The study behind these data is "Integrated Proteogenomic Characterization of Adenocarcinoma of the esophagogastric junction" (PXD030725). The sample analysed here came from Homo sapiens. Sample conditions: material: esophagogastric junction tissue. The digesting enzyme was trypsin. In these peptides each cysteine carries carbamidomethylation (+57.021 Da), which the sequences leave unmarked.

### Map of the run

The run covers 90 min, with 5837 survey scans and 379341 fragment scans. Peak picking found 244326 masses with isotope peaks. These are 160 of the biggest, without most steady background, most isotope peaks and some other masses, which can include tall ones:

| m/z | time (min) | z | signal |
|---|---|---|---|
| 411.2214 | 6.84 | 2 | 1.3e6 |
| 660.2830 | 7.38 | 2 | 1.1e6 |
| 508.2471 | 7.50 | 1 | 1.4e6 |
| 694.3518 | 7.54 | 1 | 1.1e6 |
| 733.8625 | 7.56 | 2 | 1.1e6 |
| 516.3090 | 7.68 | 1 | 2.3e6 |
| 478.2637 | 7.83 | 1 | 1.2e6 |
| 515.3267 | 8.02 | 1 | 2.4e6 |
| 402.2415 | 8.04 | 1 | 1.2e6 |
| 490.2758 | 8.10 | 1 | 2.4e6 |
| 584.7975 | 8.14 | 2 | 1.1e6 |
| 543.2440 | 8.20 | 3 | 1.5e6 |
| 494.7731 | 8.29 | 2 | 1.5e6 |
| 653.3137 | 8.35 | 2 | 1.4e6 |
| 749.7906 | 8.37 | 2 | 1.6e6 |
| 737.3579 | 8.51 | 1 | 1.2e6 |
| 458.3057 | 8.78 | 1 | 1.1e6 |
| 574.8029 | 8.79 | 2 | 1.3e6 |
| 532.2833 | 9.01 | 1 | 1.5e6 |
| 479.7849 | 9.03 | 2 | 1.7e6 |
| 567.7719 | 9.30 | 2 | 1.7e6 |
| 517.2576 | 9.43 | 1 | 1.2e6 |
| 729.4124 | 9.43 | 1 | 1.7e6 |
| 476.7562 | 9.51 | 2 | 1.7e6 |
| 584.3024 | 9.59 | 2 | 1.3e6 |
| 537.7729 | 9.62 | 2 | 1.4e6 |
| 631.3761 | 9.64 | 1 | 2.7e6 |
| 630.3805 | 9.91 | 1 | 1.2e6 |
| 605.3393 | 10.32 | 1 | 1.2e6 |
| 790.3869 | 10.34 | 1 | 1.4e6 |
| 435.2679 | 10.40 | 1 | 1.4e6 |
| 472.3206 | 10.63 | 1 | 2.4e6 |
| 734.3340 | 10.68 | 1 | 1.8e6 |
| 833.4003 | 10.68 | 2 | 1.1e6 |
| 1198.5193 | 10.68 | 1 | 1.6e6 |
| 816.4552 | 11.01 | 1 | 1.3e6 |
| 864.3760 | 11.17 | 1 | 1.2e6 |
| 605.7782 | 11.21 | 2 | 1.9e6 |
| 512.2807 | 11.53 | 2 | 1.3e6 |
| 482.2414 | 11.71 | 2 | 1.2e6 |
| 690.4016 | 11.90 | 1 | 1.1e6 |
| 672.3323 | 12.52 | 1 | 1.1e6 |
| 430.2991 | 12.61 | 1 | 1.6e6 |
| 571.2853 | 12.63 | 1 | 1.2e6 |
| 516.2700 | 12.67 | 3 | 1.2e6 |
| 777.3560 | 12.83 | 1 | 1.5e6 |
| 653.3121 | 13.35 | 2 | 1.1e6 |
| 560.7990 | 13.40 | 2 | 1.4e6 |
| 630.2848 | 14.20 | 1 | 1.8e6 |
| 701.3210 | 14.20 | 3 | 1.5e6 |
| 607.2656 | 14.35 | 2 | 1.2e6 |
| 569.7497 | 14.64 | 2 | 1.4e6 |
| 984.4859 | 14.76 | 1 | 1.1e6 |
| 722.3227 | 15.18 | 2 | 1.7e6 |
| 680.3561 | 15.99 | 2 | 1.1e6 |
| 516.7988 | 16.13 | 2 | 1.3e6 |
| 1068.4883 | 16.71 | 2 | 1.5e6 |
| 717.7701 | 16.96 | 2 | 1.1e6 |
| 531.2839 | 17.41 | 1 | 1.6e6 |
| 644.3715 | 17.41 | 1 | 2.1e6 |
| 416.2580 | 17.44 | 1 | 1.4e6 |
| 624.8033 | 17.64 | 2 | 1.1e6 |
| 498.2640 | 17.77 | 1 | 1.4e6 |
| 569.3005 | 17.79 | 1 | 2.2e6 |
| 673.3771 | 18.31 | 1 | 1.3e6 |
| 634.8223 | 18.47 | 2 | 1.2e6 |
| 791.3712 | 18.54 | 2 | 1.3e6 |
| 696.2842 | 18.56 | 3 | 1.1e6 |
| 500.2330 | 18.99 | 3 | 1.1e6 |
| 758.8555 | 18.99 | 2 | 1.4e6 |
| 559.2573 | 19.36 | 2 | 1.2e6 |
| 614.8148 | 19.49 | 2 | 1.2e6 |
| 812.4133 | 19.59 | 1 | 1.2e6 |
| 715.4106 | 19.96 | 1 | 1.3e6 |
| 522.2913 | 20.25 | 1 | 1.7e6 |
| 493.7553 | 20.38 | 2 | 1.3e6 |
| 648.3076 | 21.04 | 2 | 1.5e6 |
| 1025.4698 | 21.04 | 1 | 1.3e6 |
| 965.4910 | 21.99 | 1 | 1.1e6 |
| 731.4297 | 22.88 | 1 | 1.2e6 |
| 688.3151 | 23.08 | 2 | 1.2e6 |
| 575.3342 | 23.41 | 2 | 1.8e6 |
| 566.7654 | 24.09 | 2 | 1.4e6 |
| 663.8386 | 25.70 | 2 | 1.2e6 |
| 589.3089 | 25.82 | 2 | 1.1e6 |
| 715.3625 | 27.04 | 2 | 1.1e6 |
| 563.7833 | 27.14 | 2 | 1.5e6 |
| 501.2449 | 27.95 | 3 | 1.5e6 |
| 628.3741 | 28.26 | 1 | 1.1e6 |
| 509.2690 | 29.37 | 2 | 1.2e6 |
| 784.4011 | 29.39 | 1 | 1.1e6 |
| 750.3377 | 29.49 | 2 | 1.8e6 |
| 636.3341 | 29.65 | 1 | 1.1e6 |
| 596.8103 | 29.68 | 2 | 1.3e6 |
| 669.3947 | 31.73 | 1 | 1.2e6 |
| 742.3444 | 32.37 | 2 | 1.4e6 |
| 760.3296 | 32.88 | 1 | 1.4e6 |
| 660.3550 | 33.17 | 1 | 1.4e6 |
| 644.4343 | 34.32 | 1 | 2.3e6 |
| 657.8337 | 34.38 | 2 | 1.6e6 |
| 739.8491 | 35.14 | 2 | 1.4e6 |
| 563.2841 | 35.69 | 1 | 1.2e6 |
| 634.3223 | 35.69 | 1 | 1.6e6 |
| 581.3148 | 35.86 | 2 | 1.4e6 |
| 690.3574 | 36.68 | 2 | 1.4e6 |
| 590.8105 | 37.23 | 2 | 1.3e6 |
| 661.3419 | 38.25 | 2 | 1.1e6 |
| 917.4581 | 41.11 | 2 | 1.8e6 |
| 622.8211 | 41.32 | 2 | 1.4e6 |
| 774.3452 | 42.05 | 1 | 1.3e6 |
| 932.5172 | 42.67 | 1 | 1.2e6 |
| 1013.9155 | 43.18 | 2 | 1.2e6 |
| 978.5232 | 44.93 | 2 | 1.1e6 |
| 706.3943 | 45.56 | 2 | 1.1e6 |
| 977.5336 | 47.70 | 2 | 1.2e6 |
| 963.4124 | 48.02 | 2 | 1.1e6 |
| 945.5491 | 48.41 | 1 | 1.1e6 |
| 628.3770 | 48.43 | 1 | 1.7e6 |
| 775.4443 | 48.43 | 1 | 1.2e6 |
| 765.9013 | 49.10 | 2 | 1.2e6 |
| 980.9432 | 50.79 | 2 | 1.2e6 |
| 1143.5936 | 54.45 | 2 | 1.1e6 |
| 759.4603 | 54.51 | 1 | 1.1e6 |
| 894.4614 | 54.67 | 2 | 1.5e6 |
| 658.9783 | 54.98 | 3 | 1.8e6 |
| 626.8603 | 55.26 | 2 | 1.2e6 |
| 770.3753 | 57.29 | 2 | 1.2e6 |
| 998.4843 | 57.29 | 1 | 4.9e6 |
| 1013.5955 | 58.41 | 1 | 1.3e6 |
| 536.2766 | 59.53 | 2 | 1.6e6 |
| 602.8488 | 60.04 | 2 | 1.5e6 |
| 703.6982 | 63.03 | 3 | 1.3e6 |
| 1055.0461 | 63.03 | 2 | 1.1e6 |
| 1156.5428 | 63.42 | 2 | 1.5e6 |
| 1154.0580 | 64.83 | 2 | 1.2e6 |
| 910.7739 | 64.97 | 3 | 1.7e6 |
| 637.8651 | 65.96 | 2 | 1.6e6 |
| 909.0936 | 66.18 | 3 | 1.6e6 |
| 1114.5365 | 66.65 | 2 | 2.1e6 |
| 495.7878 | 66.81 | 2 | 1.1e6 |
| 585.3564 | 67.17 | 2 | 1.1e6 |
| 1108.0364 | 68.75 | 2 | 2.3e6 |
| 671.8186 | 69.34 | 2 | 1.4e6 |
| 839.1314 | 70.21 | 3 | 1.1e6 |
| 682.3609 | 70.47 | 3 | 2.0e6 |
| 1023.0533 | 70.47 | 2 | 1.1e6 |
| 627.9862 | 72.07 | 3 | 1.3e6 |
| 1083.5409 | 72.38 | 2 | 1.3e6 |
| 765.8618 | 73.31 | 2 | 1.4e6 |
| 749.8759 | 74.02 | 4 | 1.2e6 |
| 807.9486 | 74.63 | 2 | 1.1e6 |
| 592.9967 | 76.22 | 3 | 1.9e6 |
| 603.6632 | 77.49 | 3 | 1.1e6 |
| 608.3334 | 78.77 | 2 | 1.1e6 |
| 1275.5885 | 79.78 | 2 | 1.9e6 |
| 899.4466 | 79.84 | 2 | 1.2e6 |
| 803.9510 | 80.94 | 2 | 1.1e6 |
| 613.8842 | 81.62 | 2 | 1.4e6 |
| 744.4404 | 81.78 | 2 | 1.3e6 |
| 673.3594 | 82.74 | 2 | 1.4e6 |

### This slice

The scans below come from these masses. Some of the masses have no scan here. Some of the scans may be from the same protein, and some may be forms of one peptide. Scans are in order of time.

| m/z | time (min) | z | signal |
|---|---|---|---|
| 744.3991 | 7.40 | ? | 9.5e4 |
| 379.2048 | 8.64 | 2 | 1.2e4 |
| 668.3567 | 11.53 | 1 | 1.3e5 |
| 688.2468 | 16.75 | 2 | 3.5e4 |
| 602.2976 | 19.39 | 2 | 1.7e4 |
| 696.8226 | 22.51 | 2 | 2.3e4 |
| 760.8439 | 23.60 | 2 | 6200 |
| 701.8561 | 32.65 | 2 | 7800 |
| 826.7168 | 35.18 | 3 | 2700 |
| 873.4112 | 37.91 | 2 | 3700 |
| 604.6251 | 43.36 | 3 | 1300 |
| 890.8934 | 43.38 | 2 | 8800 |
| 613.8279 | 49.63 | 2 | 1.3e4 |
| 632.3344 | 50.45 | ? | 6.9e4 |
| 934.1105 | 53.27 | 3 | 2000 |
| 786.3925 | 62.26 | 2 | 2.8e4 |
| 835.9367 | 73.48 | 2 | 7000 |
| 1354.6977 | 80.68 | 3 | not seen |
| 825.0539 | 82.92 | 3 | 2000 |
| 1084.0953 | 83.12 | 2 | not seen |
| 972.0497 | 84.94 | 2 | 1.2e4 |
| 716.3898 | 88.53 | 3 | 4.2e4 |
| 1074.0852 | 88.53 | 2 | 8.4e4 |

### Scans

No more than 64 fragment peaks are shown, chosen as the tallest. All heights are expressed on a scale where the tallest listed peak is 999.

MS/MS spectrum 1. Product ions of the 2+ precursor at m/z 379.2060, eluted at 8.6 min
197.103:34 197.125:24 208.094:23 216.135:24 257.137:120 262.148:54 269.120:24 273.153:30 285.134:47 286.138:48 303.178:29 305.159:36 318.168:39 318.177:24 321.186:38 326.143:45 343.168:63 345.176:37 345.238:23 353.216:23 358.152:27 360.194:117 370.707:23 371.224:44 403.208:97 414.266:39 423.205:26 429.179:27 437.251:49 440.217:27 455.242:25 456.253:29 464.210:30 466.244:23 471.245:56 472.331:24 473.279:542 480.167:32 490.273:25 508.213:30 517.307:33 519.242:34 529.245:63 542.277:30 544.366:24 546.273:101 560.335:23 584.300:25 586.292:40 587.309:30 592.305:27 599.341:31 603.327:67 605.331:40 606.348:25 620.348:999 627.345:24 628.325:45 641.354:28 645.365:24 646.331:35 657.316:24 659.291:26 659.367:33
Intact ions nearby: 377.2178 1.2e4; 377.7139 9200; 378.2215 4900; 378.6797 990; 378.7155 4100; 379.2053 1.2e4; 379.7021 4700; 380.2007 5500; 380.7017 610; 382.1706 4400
Interpretation: HFLSGS(-h2o)K, good, 90%
Protein: DNA polymerase subunit gamma-2 (POLG2, Q9UHN1)
What each peak is:
216.14 y2+
257.14 a2+
273.15 y3+
285.13 b2+
343.17 y4-NH3+
360.19 y4+
456.25 y5-NH3+
473.28 y5+
542.28 b5+
603.33 y6-NH3+
620.35 y6+

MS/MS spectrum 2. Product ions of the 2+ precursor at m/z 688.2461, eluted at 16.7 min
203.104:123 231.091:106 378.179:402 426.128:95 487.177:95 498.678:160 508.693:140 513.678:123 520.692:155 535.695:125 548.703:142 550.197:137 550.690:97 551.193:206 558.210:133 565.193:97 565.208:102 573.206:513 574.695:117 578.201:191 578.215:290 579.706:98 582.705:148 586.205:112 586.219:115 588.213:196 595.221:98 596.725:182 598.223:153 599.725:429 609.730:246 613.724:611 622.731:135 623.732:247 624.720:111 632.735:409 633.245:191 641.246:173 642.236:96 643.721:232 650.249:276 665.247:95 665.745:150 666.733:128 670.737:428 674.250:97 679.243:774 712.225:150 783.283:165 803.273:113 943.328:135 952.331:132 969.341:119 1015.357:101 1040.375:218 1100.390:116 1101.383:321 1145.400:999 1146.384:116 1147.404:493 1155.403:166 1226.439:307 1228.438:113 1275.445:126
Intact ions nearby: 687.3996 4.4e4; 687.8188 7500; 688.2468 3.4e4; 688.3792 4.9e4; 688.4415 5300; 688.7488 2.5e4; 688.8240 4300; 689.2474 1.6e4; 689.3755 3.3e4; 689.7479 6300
Interpretation: M(ox)AFNGCCPDCK, tentative, 60%
Protein: Anaphase-promoting complex subunit 11 (ANAPC11, Q9NYG5), if the peptide is right
What each peak is:
633.25 b6-CH4SO+
679.24 y5+
1228.44 y10+

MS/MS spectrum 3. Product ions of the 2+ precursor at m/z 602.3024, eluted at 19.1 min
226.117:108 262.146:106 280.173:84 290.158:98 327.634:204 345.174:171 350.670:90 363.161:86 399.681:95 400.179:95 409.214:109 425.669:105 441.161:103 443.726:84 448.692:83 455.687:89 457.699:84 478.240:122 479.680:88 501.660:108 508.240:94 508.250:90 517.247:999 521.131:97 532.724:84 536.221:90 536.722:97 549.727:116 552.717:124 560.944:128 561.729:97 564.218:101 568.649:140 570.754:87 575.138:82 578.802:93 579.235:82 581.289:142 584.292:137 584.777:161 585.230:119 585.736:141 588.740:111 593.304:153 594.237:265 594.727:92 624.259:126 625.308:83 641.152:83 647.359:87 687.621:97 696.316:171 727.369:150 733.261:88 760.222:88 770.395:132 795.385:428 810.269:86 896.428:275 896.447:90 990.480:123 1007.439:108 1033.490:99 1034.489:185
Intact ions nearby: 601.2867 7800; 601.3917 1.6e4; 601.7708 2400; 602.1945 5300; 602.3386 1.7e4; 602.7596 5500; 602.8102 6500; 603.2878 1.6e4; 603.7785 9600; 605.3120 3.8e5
Interpretation: AVHTVDFTADK, firm, 99%
Protein: U3 small nucleolar RNA-associated protein 15 homolog (UTP15, Q8TED0)
What each peak is:
280.17 a3+
290.16 b3-H2O+
409.21 b4+
508.24 y9-H2O++
517.25 y9++
581.29 y5+
696.32 y6+
795.39 y7+
896.43 y8+
1033.49 y9+

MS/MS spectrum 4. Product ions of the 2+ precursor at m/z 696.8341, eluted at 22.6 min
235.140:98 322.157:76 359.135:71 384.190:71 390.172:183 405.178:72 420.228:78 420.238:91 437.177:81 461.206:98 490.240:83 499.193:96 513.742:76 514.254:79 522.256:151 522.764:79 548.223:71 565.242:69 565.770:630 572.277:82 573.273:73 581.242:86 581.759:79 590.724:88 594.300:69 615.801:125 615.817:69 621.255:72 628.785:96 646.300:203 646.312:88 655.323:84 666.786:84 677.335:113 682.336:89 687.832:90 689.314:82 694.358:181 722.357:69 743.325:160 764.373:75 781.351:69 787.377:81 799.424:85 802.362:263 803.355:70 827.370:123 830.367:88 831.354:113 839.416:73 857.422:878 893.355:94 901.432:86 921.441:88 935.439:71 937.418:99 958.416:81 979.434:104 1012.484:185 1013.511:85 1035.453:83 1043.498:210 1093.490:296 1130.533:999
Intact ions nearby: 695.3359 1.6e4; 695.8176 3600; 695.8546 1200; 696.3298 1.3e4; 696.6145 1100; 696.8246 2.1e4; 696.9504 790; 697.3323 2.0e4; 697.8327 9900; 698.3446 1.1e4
Interpretation: YVSWYQQHPGK, firm, 99%
Protein: Immunoglobulin lambda variable 2-11 (IGLV2-11, P01706) (or a close relative)
What each peak is:
235.14 a2+
437.18 int SWY
513.74 y8-NH3++
522.26 y8++
565.24 int SWYQ
565.77 y9++
677.34 y6-NH3+
687.83 prec-H2O++
694.36 y6+
827.37 b6+
857.42 y7+
937.42 b7-H2O+
1043.50 y8+
1130.53 y9+

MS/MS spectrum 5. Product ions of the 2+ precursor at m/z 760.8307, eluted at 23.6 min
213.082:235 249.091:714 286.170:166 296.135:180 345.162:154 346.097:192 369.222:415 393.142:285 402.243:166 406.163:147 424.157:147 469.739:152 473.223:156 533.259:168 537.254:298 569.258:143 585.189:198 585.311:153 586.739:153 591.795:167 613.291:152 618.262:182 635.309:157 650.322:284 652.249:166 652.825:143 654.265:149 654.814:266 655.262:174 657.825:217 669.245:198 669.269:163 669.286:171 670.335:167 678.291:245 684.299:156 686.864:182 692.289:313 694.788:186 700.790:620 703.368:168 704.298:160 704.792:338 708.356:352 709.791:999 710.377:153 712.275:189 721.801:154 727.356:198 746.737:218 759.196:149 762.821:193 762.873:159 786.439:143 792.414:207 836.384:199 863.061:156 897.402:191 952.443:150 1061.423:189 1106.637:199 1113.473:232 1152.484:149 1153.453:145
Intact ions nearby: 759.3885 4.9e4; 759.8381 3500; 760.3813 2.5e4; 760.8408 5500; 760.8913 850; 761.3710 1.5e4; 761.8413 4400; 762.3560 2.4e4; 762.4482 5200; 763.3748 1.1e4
Interpretation: IACQFCEQDPPR, good, 90%
Protein: Probable E3 ubiquitin-protein ligase MID2 (MID2, Q9UJV3)
What each peak is:
345.16 b3+
369.22 y3+
473.22 b4+
704.30 y11++

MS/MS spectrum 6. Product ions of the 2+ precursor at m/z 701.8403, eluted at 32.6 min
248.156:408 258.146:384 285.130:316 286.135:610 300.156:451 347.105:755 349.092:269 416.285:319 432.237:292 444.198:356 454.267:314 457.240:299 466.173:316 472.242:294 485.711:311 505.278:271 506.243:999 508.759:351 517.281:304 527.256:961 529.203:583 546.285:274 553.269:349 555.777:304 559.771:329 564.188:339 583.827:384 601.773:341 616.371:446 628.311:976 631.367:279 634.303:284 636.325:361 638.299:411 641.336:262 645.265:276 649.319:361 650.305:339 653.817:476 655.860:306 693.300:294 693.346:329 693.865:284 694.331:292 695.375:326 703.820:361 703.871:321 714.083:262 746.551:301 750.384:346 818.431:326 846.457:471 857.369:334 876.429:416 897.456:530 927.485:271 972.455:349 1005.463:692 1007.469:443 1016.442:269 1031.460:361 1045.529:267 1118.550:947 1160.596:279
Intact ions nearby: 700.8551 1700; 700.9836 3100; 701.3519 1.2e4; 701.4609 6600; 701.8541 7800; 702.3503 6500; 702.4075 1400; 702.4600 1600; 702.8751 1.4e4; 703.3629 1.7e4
Interpretation: FHLEIQEEETK, firm, 99%
Protein: Vasoactive intestinal polypeptide receptor 2 (VIPR2, P41587)
What each peak is:
248.16 y2+
285.13 b2+
506.24 y4+
527.26 b4+
559.77 y9++
628.31 y10++
693.35 prec-NH3++
750.38 b6-H2O+
876.43 y7+
897.46 b7+
1005.46 y8+
1118.55 y9+

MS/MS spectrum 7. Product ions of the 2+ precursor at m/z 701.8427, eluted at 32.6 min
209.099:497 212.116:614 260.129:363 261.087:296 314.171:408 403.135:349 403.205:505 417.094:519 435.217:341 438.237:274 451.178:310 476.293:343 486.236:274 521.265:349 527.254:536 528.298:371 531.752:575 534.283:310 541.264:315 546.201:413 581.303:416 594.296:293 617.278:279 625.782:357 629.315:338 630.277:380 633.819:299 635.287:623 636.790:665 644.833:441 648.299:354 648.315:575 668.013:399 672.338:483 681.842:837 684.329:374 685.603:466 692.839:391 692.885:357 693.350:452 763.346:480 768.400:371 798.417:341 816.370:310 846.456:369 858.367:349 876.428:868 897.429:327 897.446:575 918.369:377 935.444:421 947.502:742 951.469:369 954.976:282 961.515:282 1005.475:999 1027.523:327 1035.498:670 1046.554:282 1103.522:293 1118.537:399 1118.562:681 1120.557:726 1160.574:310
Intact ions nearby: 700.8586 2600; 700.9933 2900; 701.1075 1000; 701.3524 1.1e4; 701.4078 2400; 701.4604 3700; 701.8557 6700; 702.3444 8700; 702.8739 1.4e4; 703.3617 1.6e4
The same precursor as scan 6 and at about the same time. The peaks in common include that scan's b4+, b7+, y7+, y8+ and y9+.
Interpretation: FHLEIQEEETK, firm, 99%
Protein: Vasoactive intestinal polypeptide receptor 2 (VIPR2, P41587)
What each peak is:
527.25 b4+
617.28 y5-H2O+
635.29 y5+
692.84 prec-H2O++
763.35 y6+
768.40 b6+
876.43 y7+
897.45 b7+
1005.48 y8+
1118.56 y9+

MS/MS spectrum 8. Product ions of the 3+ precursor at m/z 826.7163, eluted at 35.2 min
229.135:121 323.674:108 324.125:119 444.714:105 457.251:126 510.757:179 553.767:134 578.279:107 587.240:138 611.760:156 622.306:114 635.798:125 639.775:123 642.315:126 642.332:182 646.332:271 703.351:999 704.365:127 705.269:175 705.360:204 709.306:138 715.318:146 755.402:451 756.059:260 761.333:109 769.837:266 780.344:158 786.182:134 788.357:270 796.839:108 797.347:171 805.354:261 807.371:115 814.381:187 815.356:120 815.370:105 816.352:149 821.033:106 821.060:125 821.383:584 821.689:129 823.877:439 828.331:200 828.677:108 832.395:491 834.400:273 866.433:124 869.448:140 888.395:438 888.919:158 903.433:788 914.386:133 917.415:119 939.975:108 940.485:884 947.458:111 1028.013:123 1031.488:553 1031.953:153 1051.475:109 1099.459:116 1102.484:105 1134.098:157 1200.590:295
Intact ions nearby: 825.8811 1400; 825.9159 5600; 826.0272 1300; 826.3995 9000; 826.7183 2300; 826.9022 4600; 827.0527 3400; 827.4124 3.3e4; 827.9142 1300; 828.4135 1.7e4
Interpretation: LRDEQLNAPYSCQAEGPCLTR, firm, 99%
Protein: Threonine--tRNA ligase 2, cytoplasmic (TARS3, A2RTX5)
What each peak is:
323.67 y5++
510.76 b9-NH3++
635.80 b11-NH3++
639.78 y11++
642.32 b5+
646.33 y5+
703.35 y6+
715.32 b12-H2O++
755.40 b6+
761.33 y13-NH3++
769.84 y13++
788.36 b13++
796.84 y14-NH3++
797.35 y14-NH3++ isotope
805.35 y14++
814.38 y7-H2O+
815.37 y7-NH3+
821.03 prec-NH3+++
823.88 b14++
832.40 y7+
869.45 b7+
888.40 b15++
903.43 y8+
940.49 b8+
1031.49 y9+
1200.59 b10+

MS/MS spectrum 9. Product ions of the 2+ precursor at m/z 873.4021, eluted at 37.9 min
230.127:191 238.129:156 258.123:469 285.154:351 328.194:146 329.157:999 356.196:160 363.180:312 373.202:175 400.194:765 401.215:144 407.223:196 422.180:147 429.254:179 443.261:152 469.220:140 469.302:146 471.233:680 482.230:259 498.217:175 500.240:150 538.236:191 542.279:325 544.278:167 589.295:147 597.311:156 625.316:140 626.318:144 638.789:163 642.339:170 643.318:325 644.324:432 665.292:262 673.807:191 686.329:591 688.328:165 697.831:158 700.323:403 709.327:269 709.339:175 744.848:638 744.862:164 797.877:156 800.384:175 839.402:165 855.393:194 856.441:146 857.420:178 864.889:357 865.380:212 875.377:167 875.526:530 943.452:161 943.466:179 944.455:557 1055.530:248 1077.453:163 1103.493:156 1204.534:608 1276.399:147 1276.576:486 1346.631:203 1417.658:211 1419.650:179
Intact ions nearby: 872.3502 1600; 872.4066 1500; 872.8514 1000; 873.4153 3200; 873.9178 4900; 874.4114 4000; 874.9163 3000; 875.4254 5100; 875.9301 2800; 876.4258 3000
Interpretation: AWAAAATCSAVWHDTK, firm, 99%
Protein: F-box/LRR-repeat protein 8 (FBXL8, Q96CD0)
What each peak is:
230.13 a2+
258.12 b2+
285.15 int AAAA
329.16 b3+
363.18 y3+
400.19 b4+
471.23 b5+
482.23 y4-H2O+
500.24 y4+
538.24 int VWHD
542.28 b6+
625.32 b7-H2O+
643.32 b7+
665.29 y12-NH3++
673.81 y12++
686.33 y5+
700.32 y13-H2O++
709.33 y13++
744.85 y14++
839.40 y7-NH3+
856.44 y7+
864.89 prec-NH3++
943.47 y8+
1103.49 y9+
1204.53 y10+
1346.63 y12+
1417.66 y13+

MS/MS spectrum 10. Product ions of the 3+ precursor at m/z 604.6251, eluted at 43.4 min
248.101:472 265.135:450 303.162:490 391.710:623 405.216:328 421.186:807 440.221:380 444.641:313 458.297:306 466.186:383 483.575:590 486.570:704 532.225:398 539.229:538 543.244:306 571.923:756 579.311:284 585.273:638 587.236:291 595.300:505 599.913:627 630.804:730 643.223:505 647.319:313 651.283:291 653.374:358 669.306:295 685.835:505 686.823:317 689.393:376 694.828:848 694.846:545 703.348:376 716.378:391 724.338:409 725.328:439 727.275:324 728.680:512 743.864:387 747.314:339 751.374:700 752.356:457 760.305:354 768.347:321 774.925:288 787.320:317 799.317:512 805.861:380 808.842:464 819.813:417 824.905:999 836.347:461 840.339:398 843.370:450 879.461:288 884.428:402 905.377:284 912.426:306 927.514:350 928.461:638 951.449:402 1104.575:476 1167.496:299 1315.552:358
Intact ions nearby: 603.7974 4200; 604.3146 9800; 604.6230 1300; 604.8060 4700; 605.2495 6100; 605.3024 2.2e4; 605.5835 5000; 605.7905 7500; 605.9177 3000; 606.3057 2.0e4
Interpretation: YFLQATHVQPDDIGAH, good, 90%
Protein: Protein O-mannosyl-transferase TMTC3 (TMTC3, Q6ZXV5)
What each peak is:
630.80 y12++
685.84 y13-H2O++
694.83 y13++
751.37 y14++
824.91 y15++
951.45 y9+

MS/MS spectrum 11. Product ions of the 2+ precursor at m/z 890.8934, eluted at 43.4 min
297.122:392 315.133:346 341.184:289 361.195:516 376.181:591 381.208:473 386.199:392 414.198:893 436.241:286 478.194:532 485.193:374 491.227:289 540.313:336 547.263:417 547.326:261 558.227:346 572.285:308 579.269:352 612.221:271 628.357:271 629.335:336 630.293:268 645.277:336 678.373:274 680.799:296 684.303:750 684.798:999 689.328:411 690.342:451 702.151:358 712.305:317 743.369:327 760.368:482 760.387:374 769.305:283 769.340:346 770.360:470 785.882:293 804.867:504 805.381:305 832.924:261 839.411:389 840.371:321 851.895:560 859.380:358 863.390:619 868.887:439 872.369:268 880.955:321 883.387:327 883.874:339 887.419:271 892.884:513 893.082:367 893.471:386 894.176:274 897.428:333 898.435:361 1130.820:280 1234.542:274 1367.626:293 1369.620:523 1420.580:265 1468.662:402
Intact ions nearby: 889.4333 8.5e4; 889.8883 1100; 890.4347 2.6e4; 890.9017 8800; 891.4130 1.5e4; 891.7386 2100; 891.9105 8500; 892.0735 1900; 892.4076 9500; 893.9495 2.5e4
Interpretation: GDAAVYCFHAAAGEWR, firm, 99%
Protein: Kelch repeat and BTB domain-containing protein 11 (KBTBD11, O94819)
What each peak is:
297.12 b4-H2O+
315.13 b4+
361.20 y2+
386.20 a5+
414.20 b5+
547.26 y4+
684.30 y11++
684.80 y11++ isotope
689.33 y6+
760.37 y7+
769.34 y13++
804.87 y14++
897.43 y8+
898.44 y8+ isotope
1234.54 b12+
1420.58 b14+

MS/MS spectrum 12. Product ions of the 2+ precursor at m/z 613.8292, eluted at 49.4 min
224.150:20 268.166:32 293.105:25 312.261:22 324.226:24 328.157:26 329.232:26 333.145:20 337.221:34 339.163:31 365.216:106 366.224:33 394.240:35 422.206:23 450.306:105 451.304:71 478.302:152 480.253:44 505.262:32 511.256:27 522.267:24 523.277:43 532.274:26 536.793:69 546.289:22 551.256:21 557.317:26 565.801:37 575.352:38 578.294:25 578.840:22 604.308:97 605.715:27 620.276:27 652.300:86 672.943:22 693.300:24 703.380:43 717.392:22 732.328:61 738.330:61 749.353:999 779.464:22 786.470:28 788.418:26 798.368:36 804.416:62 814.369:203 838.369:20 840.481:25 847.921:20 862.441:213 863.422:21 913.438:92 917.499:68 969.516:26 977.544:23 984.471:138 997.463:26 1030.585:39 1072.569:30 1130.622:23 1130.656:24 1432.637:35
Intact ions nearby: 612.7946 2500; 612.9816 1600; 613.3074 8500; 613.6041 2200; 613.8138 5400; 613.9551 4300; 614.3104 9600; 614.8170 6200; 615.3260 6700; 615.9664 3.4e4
Interpretation: PGPLLPGDSAFR, good, 90%
Protein: DNA polymerase subunit gamma-2 (POLG2, Q9UHN1)
What each peak is:
268.17 int GPL
324.23 int PLL
337.22 a4+
365.22 b4+
450.31 a5+
478.30 b5+
480.25 y4+
536.79 y10++
575.35 b6+
652.30 y6+
732.33 y7-NH3+
749.35 y7+
862.44 y8+
1072.57 y10+

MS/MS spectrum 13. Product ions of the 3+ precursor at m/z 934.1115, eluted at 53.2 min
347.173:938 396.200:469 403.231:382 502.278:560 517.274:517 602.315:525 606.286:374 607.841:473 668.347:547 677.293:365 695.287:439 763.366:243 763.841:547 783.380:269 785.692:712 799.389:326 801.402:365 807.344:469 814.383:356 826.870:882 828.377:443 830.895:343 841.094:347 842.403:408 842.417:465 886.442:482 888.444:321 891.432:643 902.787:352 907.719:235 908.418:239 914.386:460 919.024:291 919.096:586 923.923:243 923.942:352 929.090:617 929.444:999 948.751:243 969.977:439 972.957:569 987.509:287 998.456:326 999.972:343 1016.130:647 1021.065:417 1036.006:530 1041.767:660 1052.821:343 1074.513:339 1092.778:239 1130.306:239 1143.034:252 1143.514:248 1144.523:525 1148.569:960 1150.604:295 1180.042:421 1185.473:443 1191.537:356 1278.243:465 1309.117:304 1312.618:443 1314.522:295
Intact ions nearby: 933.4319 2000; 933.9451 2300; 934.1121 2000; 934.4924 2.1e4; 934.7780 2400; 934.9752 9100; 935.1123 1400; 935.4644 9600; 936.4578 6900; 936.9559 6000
Interpretation: GAFAVAHEATTCHGEIYVSGGSLFYR, good, 90%
Protein: Kelch repeat and BTB domain-containing protein 11 (KBTBD11, O94819)
What each peak is:
347.17 b4+
517.27 b6+
668.35 y5-NH3+
677.29 b13++
783.38 b8+
826.87 b16++
842.40 y23+++
886.44 y8+
908.42 b17++
1148.57 y10+

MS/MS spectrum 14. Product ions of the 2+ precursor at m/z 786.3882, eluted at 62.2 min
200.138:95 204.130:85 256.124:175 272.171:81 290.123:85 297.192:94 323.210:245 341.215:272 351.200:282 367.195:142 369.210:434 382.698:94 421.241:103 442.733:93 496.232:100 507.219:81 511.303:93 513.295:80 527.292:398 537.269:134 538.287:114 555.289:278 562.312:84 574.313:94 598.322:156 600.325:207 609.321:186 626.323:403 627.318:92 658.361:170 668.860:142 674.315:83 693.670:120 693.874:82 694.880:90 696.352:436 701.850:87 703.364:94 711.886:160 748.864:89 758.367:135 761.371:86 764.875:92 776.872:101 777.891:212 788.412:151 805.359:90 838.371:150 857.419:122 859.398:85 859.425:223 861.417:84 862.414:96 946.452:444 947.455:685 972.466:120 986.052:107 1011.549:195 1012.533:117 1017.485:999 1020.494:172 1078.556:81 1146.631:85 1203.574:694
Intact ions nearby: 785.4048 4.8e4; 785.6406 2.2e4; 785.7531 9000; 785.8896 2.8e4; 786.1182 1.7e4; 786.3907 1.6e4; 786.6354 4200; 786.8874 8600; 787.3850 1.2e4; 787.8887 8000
Interpretation: GPTLWASYSLEYGK, firm, 99%
Protein: Adenine phosphoribosyltransferase (APRT, P07741)
What each peak is:
204.13 y2+
256.12 b3+
341.22 a4+
351.20 b4-H2O+
367.20 y3+
369.21 b4+
496.23 y4+
527.29 a5+
537.27 b5-H2O+
555.29 b5+
609.32 y5+
626.32 b6+
696.35 y6+
748.86 y13-H2O++
777.89 prec-NH3++
859.43 y7+
946.45 y8+
1017.49 y9+
1203.57 y10+

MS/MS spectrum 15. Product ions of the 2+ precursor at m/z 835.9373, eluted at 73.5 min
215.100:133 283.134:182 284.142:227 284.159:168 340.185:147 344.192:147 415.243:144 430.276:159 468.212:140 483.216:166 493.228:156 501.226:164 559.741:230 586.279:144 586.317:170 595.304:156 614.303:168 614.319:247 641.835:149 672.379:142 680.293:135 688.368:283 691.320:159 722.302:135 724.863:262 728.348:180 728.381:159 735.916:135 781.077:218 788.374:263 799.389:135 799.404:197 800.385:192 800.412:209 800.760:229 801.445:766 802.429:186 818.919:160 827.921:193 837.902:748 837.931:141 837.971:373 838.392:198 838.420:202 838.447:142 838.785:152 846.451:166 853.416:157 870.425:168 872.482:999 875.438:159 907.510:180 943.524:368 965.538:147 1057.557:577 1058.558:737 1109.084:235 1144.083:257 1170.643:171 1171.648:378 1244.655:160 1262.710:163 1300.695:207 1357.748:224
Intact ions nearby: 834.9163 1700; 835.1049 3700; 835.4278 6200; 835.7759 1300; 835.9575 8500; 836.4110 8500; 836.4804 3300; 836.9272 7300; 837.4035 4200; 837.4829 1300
Interpretation: AAASAELNAALEELAAR, firm, 99%
Protein: F-box/LRR-repeat protein 8 (FBXL8, Q96CD0)
What each peak is:
430.28 y4+
483.22 b6-H2O+
501.23 b6+
586.32 a7+
614.32 b7+
641.84 y12-NH3++
688.37 y6+
728.35 b8+
799.39 b9+
800.41 y16++
801.45 y7+
853.42 b10-NH3+
870.43 b10+
872.48 y8+
943.52 y9+
1057.56 y10+
1058.56 y10+ isotope
1170.64 y11+

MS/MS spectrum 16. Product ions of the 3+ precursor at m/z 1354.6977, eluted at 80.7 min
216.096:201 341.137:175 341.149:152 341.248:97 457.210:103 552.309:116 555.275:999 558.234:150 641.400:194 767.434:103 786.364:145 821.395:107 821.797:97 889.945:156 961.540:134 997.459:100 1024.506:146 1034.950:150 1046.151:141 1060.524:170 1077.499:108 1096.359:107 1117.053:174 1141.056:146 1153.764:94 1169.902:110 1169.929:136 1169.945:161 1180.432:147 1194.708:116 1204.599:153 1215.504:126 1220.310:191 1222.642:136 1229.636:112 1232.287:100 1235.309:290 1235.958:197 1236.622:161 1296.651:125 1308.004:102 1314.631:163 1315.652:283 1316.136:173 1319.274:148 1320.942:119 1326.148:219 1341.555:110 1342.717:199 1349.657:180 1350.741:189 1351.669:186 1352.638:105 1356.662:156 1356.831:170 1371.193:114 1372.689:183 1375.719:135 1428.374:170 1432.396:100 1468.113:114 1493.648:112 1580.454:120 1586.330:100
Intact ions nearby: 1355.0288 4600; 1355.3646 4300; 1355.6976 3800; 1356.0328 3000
Interpretation: (ac)-TSQPVPNETIIVLPSNVINFSQAEKPEPTNQGQDSLK, tentative, 60%
Protein: Membrane-spanning 4-domains subfamily A member 6A (MS4A6A, Q9H2W1), if the peptide is right
What each peak is:
341.15 b3-H2O+
555.28 b5+
821.40 y15++
1204.60 b11-H2O+
1222.64 b11+
1235.31 y34+++
1314.63 y24++
1371.19 y25++

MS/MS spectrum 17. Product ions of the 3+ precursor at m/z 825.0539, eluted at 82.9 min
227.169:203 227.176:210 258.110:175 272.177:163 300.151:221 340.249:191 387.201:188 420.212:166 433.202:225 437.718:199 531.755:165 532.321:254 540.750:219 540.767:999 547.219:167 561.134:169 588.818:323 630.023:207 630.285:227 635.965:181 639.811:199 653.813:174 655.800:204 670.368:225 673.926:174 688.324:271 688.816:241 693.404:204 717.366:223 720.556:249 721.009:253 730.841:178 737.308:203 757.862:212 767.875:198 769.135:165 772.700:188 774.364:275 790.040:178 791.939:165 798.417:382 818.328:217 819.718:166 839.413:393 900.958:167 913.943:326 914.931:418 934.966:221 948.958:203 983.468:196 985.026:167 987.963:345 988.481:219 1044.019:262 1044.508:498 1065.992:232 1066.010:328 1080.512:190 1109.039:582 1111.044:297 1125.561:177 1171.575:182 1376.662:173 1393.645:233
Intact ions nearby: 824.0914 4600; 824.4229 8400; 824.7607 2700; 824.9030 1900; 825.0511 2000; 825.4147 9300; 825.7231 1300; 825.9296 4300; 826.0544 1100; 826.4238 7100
Interpretation: EQELFFFHDLSPGSCFFLPR, firm, 99%
Protein: Threonine--tRNA ligase 2, cytoplasmic (TARS3, A2RTX5)
What each peak is:
258.11 b2+
272.18 y2+
420.21 y6++
531.76 y9-H2O++
532.32 y4+
540.77 y9++
630.29 b5-NH3+
653.81 b10++
688.32 b11-H2O++
688.82 b11-NH3++
757.86 y13-H2O++
774.36 b13++
839.41 y6+
913.94 y15++
983.47 y8+
1044.02 y17++
1080.51 y9+
1393.65 b11+

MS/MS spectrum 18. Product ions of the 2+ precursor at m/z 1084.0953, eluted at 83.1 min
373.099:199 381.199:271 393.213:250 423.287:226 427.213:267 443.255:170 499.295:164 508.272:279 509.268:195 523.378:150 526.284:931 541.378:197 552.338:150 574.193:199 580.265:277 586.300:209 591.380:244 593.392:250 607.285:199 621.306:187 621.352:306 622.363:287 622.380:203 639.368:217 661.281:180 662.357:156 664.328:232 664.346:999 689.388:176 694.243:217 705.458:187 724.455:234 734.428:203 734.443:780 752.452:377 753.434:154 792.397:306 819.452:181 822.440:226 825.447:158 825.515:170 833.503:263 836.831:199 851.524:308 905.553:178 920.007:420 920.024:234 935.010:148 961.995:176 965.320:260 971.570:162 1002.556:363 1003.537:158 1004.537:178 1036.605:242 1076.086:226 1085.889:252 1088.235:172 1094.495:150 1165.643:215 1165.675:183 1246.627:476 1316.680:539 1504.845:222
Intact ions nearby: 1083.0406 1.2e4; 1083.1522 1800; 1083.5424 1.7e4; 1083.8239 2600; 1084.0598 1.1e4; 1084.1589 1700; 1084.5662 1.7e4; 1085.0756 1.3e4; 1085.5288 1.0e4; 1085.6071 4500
Interpretation: ESLPVIIVANEPLQPFLCK, firm, 99%
Protein: Protocadherin Fat 4 (FAT4, Q6V0I7)
What each peak is:
427.21 b4+
508.27 b5-H2O+
526.28 b5+
621.35 b6-H2O+
639.37 b6+
664.35 y5+
724.46 a7+
734.44 b7-H2O+
752.45 b7+
792.40 y6+
833.50 b8-H2O+
851.52 b8+
1002.56 y8+
1036.61 b10+
1165.64 b11+
1316.68 y11+

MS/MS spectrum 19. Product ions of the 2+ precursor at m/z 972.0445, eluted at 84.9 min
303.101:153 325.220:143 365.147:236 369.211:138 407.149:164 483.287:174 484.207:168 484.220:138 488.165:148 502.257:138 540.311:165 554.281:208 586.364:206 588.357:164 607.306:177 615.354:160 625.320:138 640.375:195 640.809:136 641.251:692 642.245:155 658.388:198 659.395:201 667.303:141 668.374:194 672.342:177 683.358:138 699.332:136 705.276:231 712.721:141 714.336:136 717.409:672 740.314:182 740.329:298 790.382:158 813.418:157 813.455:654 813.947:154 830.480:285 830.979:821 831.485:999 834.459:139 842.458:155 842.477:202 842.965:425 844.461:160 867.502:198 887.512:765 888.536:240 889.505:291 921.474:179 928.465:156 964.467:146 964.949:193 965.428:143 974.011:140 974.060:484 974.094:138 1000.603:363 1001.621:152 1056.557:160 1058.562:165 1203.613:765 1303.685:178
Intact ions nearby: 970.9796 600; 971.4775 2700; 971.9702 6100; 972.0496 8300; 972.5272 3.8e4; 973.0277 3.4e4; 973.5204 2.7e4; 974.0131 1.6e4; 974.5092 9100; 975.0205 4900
Interpretation: LFGPSLAQELGLGCVLIR, good, 85%
Protein: Adenine phosphoribosyltransferase (APRT, P07741)
What each peak is:
369.21 int PSLA
502.26 b5+
615.35 b6+
668.37 b7-H2O+
717.41 y6+
813.46 y15++
830.48 y7+
887.51 y8+
1000.60 y9+
1056.56 b10+

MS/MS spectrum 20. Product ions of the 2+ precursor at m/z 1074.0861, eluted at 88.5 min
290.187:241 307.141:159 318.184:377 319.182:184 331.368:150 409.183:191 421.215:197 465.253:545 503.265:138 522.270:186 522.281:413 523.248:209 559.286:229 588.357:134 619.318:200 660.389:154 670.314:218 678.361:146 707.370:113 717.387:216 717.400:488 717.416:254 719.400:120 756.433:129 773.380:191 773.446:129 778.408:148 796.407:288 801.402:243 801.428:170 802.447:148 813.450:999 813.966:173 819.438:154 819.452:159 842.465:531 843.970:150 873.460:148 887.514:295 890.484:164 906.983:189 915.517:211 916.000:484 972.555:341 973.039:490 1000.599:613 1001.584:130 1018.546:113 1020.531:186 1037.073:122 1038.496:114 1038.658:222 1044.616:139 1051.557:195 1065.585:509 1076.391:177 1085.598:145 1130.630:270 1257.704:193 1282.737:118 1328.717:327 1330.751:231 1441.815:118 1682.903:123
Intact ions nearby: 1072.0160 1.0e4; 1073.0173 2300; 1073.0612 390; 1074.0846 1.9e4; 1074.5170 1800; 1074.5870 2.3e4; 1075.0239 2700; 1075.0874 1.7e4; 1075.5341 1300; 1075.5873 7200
Against scan 19, the neutral mass is about 204.08 Da heavier. Recurring here: that scan's y6+, y8+, y9+ and y15++. Moved by the same mass: scan 19's b6+ to 819.44 (b8+ here).
Interpretation: GFLFGPSLAQELGLGCVLIR, firm, 99%
Protein: Adenine phosphoribosyltransferase (APRT, P07741)
What each peak is:
290.19 a3+
318.18 b3+
465.25 b4+
522.27 b5+
619.32 b6+
660.39 y5+
717.40 y6+
801.43 b8-H2O+
813.45 y15++
819.44 b8+
887.51 y8+
890.48 b9+
906.98 y17-NH3++
915.52 y17++
1000.60 y9+
1018.55 b10+
1037.07 y19-NH3++
1065.59 prec-NH3++
1257.70 y11+
1328.72 y12+
1441.82 y13+
1682.90 y16+

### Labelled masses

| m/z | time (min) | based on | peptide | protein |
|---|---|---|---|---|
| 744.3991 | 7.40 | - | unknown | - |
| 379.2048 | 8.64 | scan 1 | HFLSGS(-h2o)K | POLG2 |
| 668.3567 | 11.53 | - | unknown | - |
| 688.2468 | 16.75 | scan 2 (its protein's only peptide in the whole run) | M(ox)AFNGCCPDCK (uncertain) | ANAPC11, if the peptide is right (rests on one peptide) |
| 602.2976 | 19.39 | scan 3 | AVHTVDFTADK | UTP15 |
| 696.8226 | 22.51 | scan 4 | YVSWYQQHPGK | IGLV2-11 (or a close relative) |
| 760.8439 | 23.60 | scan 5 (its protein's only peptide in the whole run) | IACQFCEQDPPR | MID2 (rests on one peptide) |
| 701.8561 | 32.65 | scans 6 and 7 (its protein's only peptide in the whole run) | FHLEIQEEETK | VIPR2 (rests on one peptide) |
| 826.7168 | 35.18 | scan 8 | LRDEQLNAPYSCQAEGPCLTR | TARS3 |
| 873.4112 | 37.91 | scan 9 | AWAAAATCSAVWHDTK | FBXL8 |
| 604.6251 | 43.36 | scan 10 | YFLQATHVQPDDIGAH | TMTC3 |
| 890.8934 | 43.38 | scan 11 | GDAAVYCFHAAAGEWR | KBTBD11 |
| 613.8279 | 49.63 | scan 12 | PGPLLPGDSAFR | POLG2 |
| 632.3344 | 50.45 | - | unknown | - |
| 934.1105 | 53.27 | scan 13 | GAFAVAHEATTCHGEIYVSGGSLFYR | KBTBD11 |
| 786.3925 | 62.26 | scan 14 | GPTLWASYSLEYGK | APRT |
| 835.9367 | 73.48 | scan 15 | AAASAELNAALEELAAR | FBXL8 |
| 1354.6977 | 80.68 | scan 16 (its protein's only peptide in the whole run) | (ac)-TSQPVPNETIIVLPSNVINFSQAEKPEPTNQGQDSLK (uncertain) | MS4A6A, if the peptide is right (rests on one peptide) |
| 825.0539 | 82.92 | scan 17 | EQELFFFHDLSPGSCFFLPR | TARS3 |
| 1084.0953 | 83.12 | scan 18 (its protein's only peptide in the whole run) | ESLPVIIVANEPLQPFLCK | FAT4 (rests on one peptide) |
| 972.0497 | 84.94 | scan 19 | LFGPSLAQELGLGCVLIR | APRT |
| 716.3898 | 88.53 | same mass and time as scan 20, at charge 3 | GFLFGPSLAQELGLGCVLIR | APRT |
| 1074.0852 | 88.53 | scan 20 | GFLFGPSLAQELGLGCVLIR | APRT |

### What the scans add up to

- Scans 1 and 12: 2 peptides of DNA polymerase subunit gamma-2 (POLG2, Q9UHN1). These scans cover residues 77-83 and 135-146 of its 485 residues.
- Scans 8 and 17: 2 peptides of Threonine--tRNA ligase 2, cytoplasmic (TARS3, A2RTX5). These scans cover residues 32-52 and 408-427 of its 802 residues.
- Scans 9 and 15: 2 peptides of F-box/LRR-repeat protein 8 (FBXL8, Q96CD0). These scans cover residues 34-49 and 310-326 of its 374 residues.
- Scans 11 and 13: 2 peptides of Kelch repeat and BTB domain-containing protein 11 (KBTBD11, O94819). These scans cover residues 323-338 and 444-469 of its 623 residues.
- Scans 14, 19 and 20: 3 peptides of Adenine phosphoribosyltransferase (APRT, P07741). These scans cover residues 68-87 and 94-107 of its 180 residues.